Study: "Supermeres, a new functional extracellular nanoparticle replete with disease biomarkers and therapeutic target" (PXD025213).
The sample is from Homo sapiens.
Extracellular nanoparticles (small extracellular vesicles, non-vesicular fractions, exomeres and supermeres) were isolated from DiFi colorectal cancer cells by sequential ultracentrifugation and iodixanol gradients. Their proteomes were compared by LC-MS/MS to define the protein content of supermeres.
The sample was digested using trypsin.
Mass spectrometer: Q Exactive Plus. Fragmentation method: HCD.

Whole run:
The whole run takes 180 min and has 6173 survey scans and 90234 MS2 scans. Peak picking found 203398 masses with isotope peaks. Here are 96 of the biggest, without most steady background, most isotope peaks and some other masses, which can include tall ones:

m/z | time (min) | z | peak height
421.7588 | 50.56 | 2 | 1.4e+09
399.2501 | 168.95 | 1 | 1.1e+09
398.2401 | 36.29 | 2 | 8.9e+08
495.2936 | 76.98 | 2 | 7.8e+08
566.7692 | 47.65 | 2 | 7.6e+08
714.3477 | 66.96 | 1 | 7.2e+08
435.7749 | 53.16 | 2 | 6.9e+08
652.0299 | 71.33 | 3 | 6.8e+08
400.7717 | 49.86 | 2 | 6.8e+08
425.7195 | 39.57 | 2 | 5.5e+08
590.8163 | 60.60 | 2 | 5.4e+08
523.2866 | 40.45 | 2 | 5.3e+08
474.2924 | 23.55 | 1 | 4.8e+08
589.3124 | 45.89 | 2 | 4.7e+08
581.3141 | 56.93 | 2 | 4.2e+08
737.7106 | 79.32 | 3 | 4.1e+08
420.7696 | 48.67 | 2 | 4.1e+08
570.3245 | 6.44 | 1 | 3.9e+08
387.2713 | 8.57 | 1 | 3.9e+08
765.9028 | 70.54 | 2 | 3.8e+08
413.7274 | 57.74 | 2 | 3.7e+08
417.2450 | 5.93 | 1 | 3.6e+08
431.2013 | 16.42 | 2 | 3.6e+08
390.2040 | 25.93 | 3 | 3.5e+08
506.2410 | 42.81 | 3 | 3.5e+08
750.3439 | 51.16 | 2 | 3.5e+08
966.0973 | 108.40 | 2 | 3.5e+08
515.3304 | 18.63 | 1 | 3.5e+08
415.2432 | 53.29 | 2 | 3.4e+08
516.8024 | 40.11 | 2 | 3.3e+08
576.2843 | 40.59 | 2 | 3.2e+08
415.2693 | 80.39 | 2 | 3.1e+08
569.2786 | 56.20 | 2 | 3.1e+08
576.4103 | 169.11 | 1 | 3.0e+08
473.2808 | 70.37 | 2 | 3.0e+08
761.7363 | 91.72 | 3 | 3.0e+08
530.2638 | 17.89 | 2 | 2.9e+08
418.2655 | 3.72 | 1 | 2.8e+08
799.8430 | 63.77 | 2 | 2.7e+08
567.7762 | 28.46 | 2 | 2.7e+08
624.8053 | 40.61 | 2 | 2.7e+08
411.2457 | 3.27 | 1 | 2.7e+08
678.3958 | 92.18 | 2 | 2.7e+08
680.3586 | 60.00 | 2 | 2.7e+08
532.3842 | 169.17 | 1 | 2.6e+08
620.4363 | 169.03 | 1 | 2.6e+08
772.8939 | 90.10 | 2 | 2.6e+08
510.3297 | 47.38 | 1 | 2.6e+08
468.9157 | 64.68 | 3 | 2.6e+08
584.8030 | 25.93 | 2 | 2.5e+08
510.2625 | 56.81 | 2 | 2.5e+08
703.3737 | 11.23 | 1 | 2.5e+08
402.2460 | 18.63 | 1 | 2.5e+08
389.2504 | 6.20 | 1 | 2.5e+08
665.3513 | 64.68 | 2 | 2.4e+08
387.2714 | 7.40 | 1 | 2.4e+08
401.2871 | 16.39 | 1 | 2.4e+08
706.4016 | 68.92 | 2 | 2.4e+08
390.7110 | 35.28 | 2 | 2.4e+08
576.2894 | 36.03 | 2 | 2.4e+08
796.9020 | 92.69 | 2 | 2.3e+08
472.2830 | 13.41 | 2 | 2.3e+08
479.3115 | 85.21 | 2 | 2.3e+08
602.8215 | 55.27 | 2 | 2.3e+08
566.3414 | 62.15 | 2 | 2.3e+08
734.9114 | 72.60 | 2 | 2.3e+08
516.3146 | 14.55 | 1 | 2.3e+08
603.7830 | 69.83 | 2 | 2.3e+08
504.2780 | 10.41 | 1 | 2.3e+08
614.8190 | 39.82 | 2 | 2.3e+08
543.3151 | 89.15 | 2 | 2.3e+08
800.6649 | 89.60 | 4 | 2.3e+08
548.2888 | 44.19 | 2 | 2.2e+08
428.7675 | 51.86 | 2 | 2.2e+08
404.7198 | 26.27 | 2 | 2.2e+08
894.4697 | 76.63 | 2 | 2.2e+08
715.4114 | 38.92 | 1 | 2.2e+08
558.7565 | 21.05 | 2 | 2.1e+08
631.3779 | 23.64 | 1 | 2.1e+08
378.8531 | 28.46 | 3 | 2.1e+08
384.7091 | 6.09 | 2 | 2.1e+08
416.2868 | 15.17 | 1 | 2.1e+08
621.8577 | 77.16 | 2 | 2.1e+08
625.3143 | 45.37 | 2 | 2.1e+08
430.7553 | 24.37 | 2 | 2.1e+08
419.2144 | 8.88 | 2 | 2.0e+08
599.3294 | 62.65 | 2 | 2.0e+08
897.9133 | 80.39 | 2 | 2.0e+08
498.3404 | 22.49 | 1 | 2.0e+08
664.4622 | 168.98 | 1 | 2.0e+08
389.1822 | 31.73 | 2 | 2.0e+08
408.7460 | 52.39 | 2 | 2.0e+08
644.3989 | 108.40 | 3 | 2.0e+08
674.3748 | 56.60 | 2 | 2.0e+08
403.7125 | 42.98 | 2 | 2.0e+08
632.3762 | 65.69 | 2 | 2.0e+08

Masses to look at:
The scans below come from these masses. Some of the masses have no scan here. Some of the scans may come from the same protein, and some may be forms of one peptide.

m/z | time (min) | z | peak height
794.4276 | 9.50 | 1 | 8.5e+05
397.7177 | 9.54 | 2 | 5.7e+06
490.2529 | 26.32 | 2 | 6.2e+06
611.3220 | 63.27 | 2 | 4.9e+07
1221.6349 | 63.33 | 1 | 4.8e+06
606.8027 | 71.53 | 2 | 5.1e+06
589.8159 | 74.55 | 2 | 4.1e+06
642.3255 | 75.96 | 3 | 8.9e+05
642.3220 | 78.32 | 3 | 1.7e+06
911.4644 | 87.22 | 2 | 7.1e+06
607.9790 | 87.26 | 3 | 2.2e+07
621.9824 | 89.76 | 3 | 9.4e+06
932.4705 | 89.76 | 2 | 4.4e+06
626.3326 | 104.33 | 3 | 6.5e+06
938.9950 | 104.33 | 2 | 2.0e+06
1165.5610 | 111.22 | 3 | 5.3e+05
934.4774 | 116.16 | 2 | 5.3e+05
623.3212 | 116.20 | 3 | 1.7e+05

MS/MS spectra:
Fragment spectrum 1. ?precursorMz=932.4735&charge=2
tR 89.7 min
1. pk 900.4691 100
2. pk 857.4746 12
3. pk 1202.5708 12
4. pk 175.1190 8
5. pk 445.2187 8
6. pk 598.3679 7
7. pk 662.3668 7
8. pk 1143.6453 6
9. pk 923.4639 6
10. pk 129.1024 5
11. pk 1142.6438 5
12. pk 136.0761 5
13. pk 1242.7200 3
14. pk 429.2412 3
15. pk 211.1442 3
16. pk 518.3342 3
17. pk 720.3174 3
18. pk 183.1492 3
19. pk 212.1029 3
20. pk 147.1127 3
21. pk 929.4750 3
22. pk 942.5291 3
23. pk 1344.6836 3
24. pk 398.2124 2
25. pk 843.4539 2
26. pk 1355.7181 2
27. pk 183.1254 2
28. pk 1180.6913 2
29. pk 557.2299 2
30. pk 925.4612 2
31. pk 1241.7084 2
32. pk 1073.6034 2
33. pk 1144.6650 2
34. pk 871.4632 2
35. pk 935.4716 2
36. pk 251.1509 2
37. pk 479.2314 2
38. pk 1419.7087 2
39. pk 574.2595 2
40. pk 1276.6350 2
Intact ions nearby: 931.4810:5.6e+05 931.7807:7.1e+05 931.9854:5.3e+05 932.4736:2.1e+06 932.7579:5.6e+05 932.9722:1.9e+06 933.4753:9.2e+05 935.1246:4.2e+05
Peak identities: 175.1190: y1, 662.3668: y6, 935.4716: y9, 1419.7087: y13, 183.1254: b1, 445.2187: b3, 574.2595: b4, 929.4750: b7, 1202.5708: b10, 598.3679: y6-CH4SO, 871.4632: y9-CH4SO, 1355.7181: y13-CH4SO, 557.2299: b4-NH3, 900.4691: p-CH4SO²⁺, 923.4639: p-H2O²⁺
Peptide: [+26.0157]-RFDEILEASDGIM[+15.9949]VAR
Probability: 40%
Alternatives: something else [60%]
From: Pyruvate kinase PKM (PKM, P14618), if the peptide is right

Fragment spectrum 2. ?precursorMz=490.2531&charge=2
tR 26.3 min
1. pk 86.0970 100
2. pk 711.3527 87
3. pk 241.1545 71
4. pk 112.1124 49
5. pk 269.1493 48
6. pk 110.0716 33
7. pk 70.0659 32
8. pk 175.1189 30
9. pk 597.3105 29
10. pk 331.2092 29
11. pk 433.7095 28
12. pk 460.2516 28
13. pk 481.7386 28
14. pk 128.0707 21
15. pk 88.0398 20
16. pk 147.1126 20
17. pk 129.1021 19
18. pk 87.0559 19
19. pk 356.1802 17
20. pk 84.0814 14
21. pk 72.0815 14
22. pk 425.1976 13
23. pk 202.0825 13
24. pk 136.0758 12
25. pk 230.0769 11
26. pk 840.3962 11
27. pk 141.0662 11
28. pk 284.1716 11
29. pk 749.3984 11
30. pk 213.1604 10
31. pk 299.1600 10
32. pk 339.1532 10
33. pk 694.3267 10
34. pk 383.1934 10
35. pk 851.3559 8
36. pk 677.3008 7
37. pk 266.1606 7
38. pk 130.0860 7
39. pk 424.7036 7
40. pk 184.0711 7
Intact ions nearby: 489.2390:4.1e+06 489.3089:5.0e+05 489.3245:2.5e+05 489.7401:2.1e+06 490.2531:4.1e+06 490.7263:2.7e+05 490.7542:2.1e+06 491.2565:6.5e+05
Peak identities: 175.1189: y1, 331.2092: y3, 460.2516: y4, 597.3105: y5, 299.1600: y5²⁺, 711.3527: y6, 356.1802: y6²⁺, 840.3962: y7, 269.1493: b2, 383.1934: b3, 694.3267: y6-NH3, 112.1124: a1, 241.1545: a2, 481.7386: p-NH3²⁺, 72.0815: imm(V), 86.0970: imm(L/I), 87.0559: imm(N), 110.0716: imm(H)
Peptide: [+26.0157]-IENHEGVR
Probability: 85%
Alternatives: something else [15%]
From: Pyruvate kinase PKM (PKM, P14618)

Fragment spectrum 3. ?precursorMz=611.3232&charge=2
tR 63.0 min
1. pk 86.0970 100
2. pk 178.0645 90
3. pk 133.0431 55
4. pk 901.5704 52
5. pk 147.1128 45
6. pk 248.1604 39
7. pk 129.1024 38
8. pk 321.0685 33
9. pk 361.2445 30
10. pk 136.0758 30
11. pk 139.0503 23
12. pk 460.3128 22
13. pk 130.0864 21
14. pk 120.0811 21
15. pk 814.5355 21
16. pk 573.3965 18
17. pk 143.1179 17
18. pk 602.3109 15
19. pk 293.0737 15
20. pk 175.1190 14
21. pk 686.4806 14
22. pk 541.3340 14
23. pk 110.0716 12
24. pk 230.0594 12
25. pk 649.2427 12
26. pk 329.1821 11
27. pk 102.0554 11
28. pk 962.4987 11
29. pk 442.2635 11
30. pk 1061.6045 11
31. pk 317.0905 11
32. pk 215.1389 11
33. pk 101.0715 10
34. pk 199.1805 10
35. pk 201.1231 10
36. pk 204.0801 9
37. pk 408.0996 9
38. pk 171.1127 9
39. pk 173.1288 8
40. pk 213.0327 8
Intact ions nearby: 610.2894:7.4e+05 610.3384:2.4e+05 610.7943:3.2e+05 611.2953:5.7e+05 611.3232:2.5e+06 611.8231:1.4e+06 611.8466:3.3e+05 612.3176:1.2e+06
Peak identities: 147.1128: y1, 248.1604: y2, 361.2445: y3, 460.3128: y4, 573.3965: y5, 686.4806: y6, 814.5355: y8, 901.5704: y9, 1061.6045: y10, 321.0685: b2, 408.0996: b3, 649.2427: b6, 129.1024: y1-H2O, 130.0864: y1-NH3, 133.0431: a1, 293.0737: a2, 602.3109: p-H2O²⁺, 215.1389: internal-LT, 329.1821: internal-SGAI, 86.0970: imm(L/I)
Peptide: C[+57.0215]C[+57.0215]SGAIIVLTK
Probability: 99%
From: Pyruvate kinase PKM (PKM, P14618)

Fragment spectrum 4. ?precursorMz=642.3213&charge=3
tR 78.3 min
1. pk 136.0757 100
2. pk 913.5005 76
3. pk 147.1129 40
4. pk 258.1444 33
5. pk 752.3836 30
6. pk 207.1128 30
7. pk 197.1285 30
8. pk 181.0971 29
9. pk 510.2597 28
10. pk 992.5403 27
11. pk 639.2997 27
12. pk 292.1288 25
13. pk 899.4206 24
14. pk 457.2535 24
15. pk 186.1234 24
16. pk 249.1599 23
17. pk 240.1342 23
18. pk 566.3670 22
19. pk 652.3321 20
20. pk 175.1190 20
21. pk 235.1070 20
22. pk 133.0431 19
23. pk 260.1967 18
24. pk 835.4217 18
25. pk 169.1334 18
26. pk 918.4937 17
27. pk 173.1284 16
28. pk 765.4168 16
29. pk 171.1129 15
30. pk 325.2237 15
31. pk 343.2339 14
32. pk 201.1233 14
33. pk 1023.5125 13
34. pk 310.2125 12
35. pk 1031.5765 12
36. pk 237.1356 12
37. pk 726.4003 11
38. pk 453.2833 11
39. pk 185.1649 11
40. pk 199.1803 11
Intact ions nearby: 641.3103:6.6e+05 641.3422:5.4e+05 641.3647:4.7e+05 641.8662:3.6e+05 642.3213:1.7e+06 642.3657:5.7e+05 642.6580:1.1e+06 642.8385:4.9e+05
Peak identities: 147.1129: y1, 260.1967: y2, 510.2597: y4, 639.2997: y5, 752.3836: y6, 899.4206: y7, 453.2833: b5, 566.3670: b6, 726.4003: b7, 835.4217: y7-CH4SO, 240.1342: b3-NH3, 310.2125: internal-PVI, 325.2237: internal-KPV, 133.0431: imm(C(cam))
Peptide: AGKPVIC[+57.0215]ATQM[+15.9949]LESM[+31.9898]IK
Probability: 85%
Alternatives: something else [15%]
From: Pyruvate kinase PKM (PKM, P14618)

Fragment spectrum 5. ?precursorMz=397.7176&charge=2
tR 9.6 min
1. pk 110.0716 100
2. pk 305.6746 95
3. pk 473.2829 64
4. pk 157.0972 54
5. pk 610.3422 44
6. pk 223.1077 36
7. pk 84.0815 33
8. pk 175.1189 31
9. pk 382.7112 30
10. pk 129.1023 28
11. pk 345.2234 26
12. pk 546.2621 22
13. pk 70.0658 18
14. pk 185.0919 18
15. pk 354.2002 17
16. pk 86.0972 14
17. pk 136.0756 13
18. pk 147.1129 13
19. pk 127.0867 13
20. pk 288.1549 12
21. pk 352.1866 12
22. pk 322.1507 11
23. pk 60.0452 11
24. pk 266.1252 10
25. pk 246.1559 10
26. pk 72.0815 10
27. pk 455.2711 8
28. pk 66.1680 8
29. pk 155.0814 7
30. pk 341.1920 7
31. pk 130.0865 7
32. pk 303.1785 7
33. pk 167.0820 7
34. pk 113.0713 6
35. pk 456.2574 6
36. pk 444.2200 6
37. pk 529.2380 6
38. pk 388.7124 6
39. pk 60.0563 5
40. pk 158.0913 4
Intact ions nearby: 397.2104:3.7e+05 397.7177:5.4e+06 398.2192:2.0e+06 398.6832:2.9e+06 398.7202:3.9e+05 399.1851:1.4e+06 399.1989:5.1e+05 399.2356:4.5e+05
Peak identities: 175.1189: y1, 246.1559: y2, 345.2234: y3, 473.2829: y4, 610.3422: y5, 305.6746: y5²⁺, 341.1920: y6²⁺, 185.0919: b2, 322.1507: b3, 158.0913: y1-NH3, 455.2711: y4-H2O, 456.2574: y4-NH3, 167.0820: b2-H2O, 157.0972: a2, 388.7124: p-H2O²⁺, 266.1252: internal-HQ, 60.0452: imm(S), 72.0815: imm(V), 110.0716: imm(H)
Peptide: [+26.0157]-SAHQVAR
Probability: 85%
Alternatives: something else [15%]
From: Pyruvate kinase PKM (PKM, P14618)

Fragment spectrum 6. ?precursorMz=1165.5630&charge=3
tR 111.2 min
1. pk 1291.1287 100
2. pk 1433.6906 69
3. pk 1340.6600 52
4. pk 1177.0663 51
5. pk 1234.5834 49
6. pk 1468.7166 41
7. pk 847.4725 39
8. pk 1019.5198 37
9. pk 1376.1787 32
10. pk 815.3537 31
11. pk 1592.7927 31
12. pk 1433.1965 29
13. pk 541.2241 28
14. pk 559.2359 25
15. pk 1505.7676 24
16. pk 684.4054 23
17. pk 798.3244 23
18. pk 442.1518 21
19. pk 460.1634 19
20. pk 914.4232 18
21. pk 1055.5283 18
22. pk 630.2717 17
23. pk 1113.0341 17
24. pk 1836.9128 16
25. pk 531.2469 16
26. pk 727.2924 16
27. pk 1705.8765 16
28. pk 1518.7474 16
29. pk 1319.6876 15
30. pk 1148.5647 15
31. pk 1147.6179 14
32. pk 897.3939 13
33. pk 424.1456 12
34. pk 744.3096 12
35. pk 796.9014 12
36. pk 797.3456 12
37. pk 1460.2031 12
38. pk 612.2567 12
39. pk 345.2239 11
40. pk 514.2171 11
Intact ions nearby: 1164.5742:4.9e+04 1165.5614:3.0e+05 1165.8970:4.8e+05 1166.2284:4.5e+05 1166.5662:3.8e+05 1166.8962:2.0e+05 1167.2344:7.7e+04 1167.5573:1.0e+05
Peak identities: 345.2239: y3, 684.4054: y6, 847.4725: y7, 1019.5198: y9, 1147.6179: y10, 1319.6876: y12, 1505.7676: y14, 1592.7927: y15, 796.9014: y15²⁺, 1705.8765: y16, 1836.9128: y17, 1055.5283: y19²⁺, 1113.0341: y20²⁺, 1148.5647: y21²⁺, 1177.0663: y22²⁺, 1234.5834: y23²⁺, 1291.1287: y24²⁺, 1340.6600: y25²⁺, 1376.1787: y26²⁺, 1433.1965: y27²⁺, 1468.7166: y28²⁺, 460.1634: b5, 559.2359: b6, 630.2717: b7, 744.3096: b8, 815.3537: b9, 914.4232: b10, 1460.2031: y28-NH3²⁺, 442.1518: b5-H2O, 541.2241: b6-H2O, 612.2567: b7-H2O, 727.2924: b8-NH3, 797.3456: b9-H2O, 798.3244: b9-NH3, 897.3939: b10-NH3, 1433.6906: y27²⁺ M+1
Peptide: AEGSDVANAVLDGADC[+57.0215]IMLSGETAKGDYPLEAVR
Probability: 99%
From: Pyruvate kinase PKM (PKM, P14618)

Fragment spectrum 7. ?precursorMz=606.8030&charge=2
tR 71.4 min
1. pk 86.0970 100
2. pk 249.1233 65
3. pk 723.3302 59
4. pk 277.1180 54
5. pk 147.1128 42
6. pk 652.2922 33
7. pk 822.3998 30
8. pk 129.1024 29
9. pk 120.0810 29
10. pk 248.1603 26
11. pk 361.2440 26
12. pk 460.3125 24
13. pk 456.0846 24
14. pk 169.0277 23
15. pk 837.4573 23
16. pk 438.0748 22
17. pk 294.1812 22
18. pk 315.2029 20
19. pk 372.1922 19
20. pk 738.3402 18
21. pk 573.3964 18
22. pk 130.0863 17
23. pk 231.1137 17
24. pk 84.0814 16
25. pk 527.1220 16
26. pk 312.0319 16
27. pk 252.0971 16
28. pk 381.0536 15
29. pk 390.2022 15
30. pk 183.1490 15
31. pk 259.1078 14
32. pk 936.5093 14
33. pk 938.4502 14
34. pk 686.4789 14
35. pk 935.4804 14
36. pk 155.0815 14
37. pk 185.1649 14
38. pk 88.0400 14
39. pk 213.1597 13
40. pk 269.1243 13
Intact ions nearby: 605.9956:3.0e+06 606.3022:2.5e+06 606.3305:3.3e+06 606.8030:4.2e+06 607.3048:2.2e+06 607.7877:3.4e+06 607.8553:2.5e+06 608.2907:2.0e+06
Against scan 3, the neutral mass is about 9.04 Da lighter. Shared peaks include that scan's y1, y2, y3, y4, y5 and y6. Shifted by that mass: scan 3's b2 to 312.0319.
Peak identities: 147.1128: y1, 248.1603: y2, 361.2440: y3, 460.3125: y4, 573.3964: y5, 686.4789: y6, 312.0319: b2, 456.0846: b4, 527.1220: b5, 129.1024: y1-H2O, 130.0863: y1-NH3, 381.0536: b3-H2O, 438.0748: b4-H2O, 84.0814: imm(K-NH3), 86.0970: imm(L/I)
Peptide: C[+47.9847]C[+57.0215]SGAIIVLTK
Probability: 90%
From: Pyruvate kinase PKM (PKM, P14618)
Another precursor seems to contribute: EFLVAGGEDFK, 2+, precursor 606.30. Ions: 277.1180: b2, 294.1812: y2, 390.2022: b3, 652.2922: y6, 723.3302: y7, 822.3998: y8, 935.4804: y9

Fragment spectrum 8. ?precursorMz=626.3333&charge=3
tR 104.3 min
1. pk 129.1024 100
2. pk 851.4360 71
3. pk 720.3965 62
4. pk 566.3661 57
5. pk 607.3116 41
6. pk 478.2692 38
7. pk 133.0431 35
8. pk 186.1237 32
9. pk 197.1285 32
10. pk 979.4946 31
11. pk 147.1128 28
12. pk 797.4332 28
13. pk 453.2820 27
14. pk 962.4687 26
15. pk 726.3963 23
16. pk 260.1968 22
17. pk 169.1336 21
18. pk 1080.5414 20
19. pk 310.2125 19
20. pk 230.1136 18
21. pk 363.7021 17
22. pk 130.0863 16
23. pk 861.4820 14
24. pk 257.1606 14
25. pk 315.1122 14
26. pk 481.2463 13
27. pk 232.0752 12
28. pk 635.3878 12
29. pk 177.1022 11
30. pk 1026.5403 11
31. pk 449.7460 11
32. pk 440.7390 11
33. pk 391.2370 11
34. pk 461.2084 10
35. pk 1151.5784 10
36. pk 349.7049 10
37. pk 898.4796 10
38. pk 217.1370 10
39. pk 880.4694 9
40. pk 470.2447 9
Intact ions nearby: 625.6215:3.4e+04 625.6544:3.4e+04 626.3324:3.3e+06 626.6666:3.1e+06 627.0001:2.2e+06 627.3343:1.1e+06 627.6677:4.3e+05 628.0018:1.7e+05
Against scan 4, this peptide measures about 47.96 Da lighter. The peaks in common include that scan's b5, b6, b7, y1 and y2.
Peak identities: 147.1128: y1, 260.1968: y2, 391.2370: y3, 478.2692: y4, 607.3116: y5, 720.3965: y6, 851.4360: y7, 979.4946: y8, 1080.5414: y9, 1151.5784: y10, 257.1606: b3, 453.2820: b5, 566.3661: b6, 726.3963: b7, 363.7021: b7²⁺, 797.4332: b8, 898.4796: b9, 449.7460: b9²⁺, 1026.5403: b10, 129.1024: y1-H2O, 130.0863: y1-NH3, 962.4687: y8-NH3, 481.2463: y8-H2O²⁺, 880.4694: b9-H2O, 440.7390: b9-H2O²⁺, 169.1336: internal-PV-CO, 186.1237: internal-GK, 197.1285: internal-PV, 230.1136: internal-TQ, 232.0752: internal-C[+57.0215]A, 310.2125: internal-PVI, 461.2084: internal-MLES, 470.2447: internal-PVIC[+57.0215], 133.0431: imm(C(cam))
Peptide: AGKPVIC[+57.0215]ATQMLESMIK
Probability: 99%
From: Pyruvate kinase PKM (PKM, P14618)

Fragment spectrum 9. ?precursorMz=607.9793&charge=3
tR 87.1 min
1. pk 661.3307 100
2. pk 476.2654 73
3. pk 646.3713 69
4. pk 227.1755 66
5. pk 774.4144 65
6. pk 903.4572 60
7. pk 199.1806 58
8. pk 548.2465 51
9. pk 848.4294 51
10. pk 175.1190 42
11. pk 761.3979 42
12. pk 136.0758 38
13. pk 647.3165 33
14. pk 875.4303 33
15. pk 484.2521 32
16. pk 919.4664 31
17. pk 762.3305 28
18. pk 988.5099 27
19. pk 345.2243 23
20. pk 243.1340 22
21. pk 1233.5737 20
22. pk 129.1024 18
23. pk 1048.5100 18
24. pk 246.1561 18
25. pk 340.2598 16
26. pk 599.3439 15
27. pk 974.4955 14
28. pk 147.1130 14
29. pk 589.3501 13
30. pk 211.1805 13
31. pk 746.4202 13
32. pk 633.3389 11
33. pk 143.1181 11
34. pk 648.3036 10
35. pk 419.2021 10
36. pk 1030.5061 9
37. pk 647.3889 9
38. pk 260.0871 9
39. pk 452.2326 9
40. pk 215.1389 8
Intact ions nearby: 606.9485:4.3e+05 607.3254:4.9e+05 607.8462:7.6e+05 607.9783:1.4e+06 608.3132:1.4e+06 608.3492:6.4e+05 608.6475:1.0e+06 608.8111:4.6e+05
Peak identities: 175.1190: y1, 246.1561: y2, 345.2243: y3, 476.2654: y4, 589.3501: y5, 646.3713: y6, 761.3979: y7, 848.4294: y8, 919.4664: y9, 1048.5100: y10, 419.2021: b3, 548.2465: b4, 661.3307: b5, 774.4144: b6, 903.4572: b7, 452.2326: b7²⁺, 974.4955: b8, 1233.5737: b11, 1030.5061: y10-H2O, 633.3389: a5, 746.4202: a6, 215.1389: internal-EI-CO, 243.1340: internal-EI, 260.0871: internal-SDG
Peptide: RFDEILEASDGIMVAR
Probability: 99%
From: Pyruvate kinase PKM (PKM, P14618)
Another precursor seems to contribute: LLLLDYPPDR, 2+, precursor 607.84. Ions: 227.1755: b2, 340.2598: b3, 484.2521: y4, 647.3165: y5, 875.4303: y7, 988.5099: y8

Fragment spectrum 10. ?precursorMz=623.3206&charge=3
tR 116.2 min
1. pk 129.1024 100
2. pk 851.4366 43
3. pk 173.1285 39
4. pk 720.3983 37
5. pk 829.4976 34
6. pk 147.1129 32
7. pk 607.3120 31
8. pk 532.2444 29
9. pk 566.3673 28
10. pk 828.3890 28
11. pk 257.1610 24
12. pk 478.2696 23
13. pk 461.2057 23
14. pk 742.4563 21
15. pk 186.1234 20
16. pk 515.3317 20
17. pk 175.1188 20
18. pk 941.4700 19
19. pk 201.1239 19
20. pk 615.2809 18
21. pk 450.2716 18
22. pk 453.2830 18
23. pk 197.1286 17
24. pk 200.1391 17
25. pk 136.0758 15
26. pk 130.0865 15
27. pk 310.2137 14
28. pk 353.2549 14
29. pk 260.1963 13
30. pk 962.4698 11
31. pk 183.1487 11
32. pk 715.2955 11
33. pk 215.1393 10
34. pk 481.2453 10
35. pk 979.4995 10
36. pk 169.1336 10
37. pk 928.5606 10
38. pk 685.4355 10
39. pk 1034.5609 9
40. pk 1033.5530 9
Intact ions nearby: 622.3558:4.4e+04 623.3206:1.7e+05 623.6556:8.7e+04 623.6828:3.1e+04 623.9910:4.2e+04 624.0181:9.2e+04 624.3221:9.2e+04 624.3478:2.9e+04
Against scan 8, this peptide measures about 9.04 Da lighter. The peaks in common include that scan's b6, y1, y2, y4, y5, y6, y7 and y8.
Peak identities: 147.1129: y1, 260.1963: y2, 478.2696: y4, 607.3120: y5, 720.3983: y6, 851.4366: y7, 979.4995: y8, 257.1610: b3, 453.2830: b5, 566.3673: b6, 129.1024: y1-H2O, 130.0865: y1-NH3, 962.4698: y8-NH3, 481.2453: y8-H2O²⁺, 310.2137: internal-PVI, 461.2057: internal-PVIC[+47.9847], 532.2444: internal-PVIC[+47.9847]A
Peptide: AGKPVIC[+47.9847]ATQMLESMIK
Probability: 85%
Alternatives: something else [15%]
From: Pyruvate kinase PKM (PKM, P14618)

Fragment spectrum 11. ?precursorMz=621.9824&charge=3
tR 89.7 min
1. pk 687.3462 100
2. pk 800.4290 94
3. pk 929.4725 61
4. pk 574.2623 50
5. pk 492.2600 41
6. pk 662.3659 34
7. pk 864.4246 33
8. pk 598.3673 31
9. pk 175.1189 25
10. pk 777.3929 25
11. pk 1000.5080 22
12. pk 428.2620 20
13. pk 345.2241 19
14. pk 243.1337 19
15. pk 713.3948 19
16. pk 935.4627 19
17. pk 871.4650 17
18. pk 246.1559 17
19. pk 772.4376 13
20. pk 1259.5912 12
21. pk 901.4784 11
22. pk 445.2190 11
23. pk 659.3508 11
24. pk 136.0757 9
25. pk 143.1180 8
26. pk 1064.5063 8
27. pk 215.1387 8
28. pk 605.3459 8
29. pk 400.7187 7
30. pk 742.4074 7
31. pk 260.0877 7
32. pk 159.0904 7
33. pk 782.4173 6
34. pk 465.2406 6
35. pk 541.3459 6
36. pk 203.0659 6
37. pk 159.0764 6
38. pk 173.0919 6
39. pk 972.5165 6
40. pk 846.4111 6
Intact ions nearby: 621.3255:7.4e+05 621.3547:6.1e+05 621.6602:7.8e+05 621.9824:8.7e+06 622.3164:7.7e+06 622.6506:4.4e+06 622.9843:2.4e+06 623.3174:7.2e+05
Relative to scan 9, the neutral mass is about 42.01 Da heavier. Recurring here: scan 9's y1, y2 and y3.
Peak identities: 175.1189: y1, 246.1559: y2, 345.2241: y3, 492.2600: y4, 605.3459: y5, 662.3659: y6, 777.3929: y7, 864.4246: y8, 935.4627: y9, 1064.5063: y10, 445.2190: b3, 574.2623: b4, 687.3462: b5, 800.4290: b6, 400.7187: b6²⁺, 929.4725: b7, 465.2406: b7²⁺, 1000.5080: b8, 1259.5912: b11, 428.2620: y4-CH4SO, 541.3459: y5-CH4SO, 598.3673: y6-CH4SO, 713.3948: y7-CH4SO, 846.4111: y8-H2O, 871.4650: y9-CH4SO, 782.4173: b6-H2O, 659.3508: a5, 772.4376: a6, 901.4784: a7, 972.5165: a8, 159.0764: internal-AS, 203.0659: internal-SD, 215.1387: internal-EI-CO, 243.1337: internal-EI, 260.0877: internal-SDG
Peptide: [+26.0157]-RFDEILEASDGIM[+15.9949]VAR
Probability: 80%
Alternatives: something else [20%]
From: Pyruvate kinase PKM (PKM, P14618), if the peptide is right

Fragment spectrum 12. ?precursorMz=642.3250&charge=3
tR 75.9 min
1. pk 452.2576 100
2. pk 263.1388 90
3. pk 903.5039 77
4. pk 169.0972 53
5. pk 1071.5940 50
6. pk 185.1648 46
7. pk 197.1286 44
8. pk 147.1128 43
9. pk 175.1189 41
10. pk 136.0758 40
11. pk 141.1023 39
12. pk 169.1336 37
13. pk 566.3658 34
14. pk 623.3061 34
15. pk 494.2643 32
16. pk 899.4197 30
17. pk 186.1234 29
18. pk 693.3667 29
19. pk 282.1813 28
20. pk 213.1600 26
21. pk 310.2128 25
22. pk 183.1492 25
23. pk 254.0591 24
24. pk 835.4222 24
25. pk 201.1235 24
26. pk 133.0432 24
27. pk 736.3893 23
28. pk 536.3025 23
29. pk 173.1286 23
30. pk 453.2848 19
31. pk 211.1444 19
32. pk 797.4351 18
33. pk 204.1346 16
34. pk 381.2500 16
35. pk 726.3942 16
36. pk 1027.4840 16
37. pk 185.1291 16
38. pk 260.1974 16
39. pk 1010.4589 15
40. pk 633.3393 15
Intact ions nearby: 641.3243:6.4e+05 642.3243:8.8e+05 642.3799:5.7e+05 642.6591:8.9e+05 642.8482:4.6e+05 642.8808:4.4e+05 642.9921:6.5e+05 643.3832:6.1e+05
Same precursor as scan 4, but 2 min earlier. A modification may sit on another residue here, which would move the fragments between the two sites. Shared peaks include that scan's b5, b6, b7, y1, y2 and y7.
Peak identities: 147.1128: y1, 260.1974: y2, 494.2643: y4, 623.3061: y5, 736.3893: y6, 899.4197: y7, 1027.4840: y8, 453.2848: b5, 566.3658: b6, 726.3942: b7, 797.4351: b8, 835.4222: y7-CH4SO, 1010.4589: y8-NH3, 169.0972: b4-NH3²⁺, 310.2128: internal-PVI, 133.0432: imm(C(cam))
Peptide: AGKPVIC[+57.0215]ATQM[+31.9898]LESM[+15.9949]IK
Probability: 90%
From: Pyruvate kinase PKM (PKM, P14618)

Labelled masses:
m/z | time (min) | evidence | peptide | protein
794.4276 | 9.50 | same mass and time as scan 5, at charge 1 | [+26.0157]-SAHQVAR | PKM
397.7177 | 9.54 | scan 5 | [+26.0157]-SAHQVAR | PKM
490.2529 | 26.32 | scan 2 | [+26.0157]-IENHEGVR | PKM
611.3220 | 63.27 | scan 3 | C[+57.0215]C[+57.0215]SGAIIVLTK | PKM
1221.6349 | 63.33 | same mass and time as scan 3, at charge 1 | C[+57.0215]C[+57.0215]SGAIIVLTK | PKM
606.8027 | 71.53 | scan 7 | C[+47.9847]C[+57.0215]SGAIIVLTK | PKM
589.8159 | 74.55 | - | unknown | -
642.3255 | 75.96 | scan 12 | AGKPVIC[+57.0215]ATQM[+31.9898]LESM[+15.9949]IK | PKM
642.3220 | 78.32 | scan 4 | AGKPVIC[+57.0215]ATQM[+15.9949]LESM[+31.9898]IK | PKM
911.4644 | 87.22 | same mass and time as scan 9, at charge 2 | RFDEILEASDGIMVAR | PKM
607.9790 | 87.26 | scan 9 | RFDEILEASDGIMVAR | PKM
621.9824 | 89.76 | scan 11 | [+26.0157]-RFDEILEASDGIM[+15.9949]VAR (uncertain) | PKM, if the peptide is right
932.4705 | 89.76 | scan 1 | [+26.0157]-RFDEILEASDGIM[+15.9949]VAR (only a guess) | PKM, if the peptide is right
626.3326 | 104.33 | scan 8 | AGKPVIC[+57.0215]ATQMLESMIK | PKM
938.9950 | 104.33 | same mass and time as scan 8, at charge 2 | AGKPVIC[+57.0215]ATQMLESMIK | PKM
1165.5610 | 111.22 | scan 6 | AEGSDVANAVLDGADC[+57.0215]IMLSGETAKGDYPLEAVR | PKM
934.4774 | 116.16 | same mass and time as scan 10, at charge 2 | AGKPVIC[+47.9847]ATQMLESMIK | PKM
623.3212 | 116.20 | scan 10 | AGKPVIC[+47.9847]ATQMLESMIK | PKM

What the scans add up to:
- Scans 2, 3, 4, 5, 6, 7, 8, 9, 10 and 12: 6 peptides of Pyruvate kinase PKM (PKM, P14618). These scans cover residues 271-294, 320-336, 343-376, 423-433 and 437-443 of its 531 residues. Scans 1 and 11 may belong here too.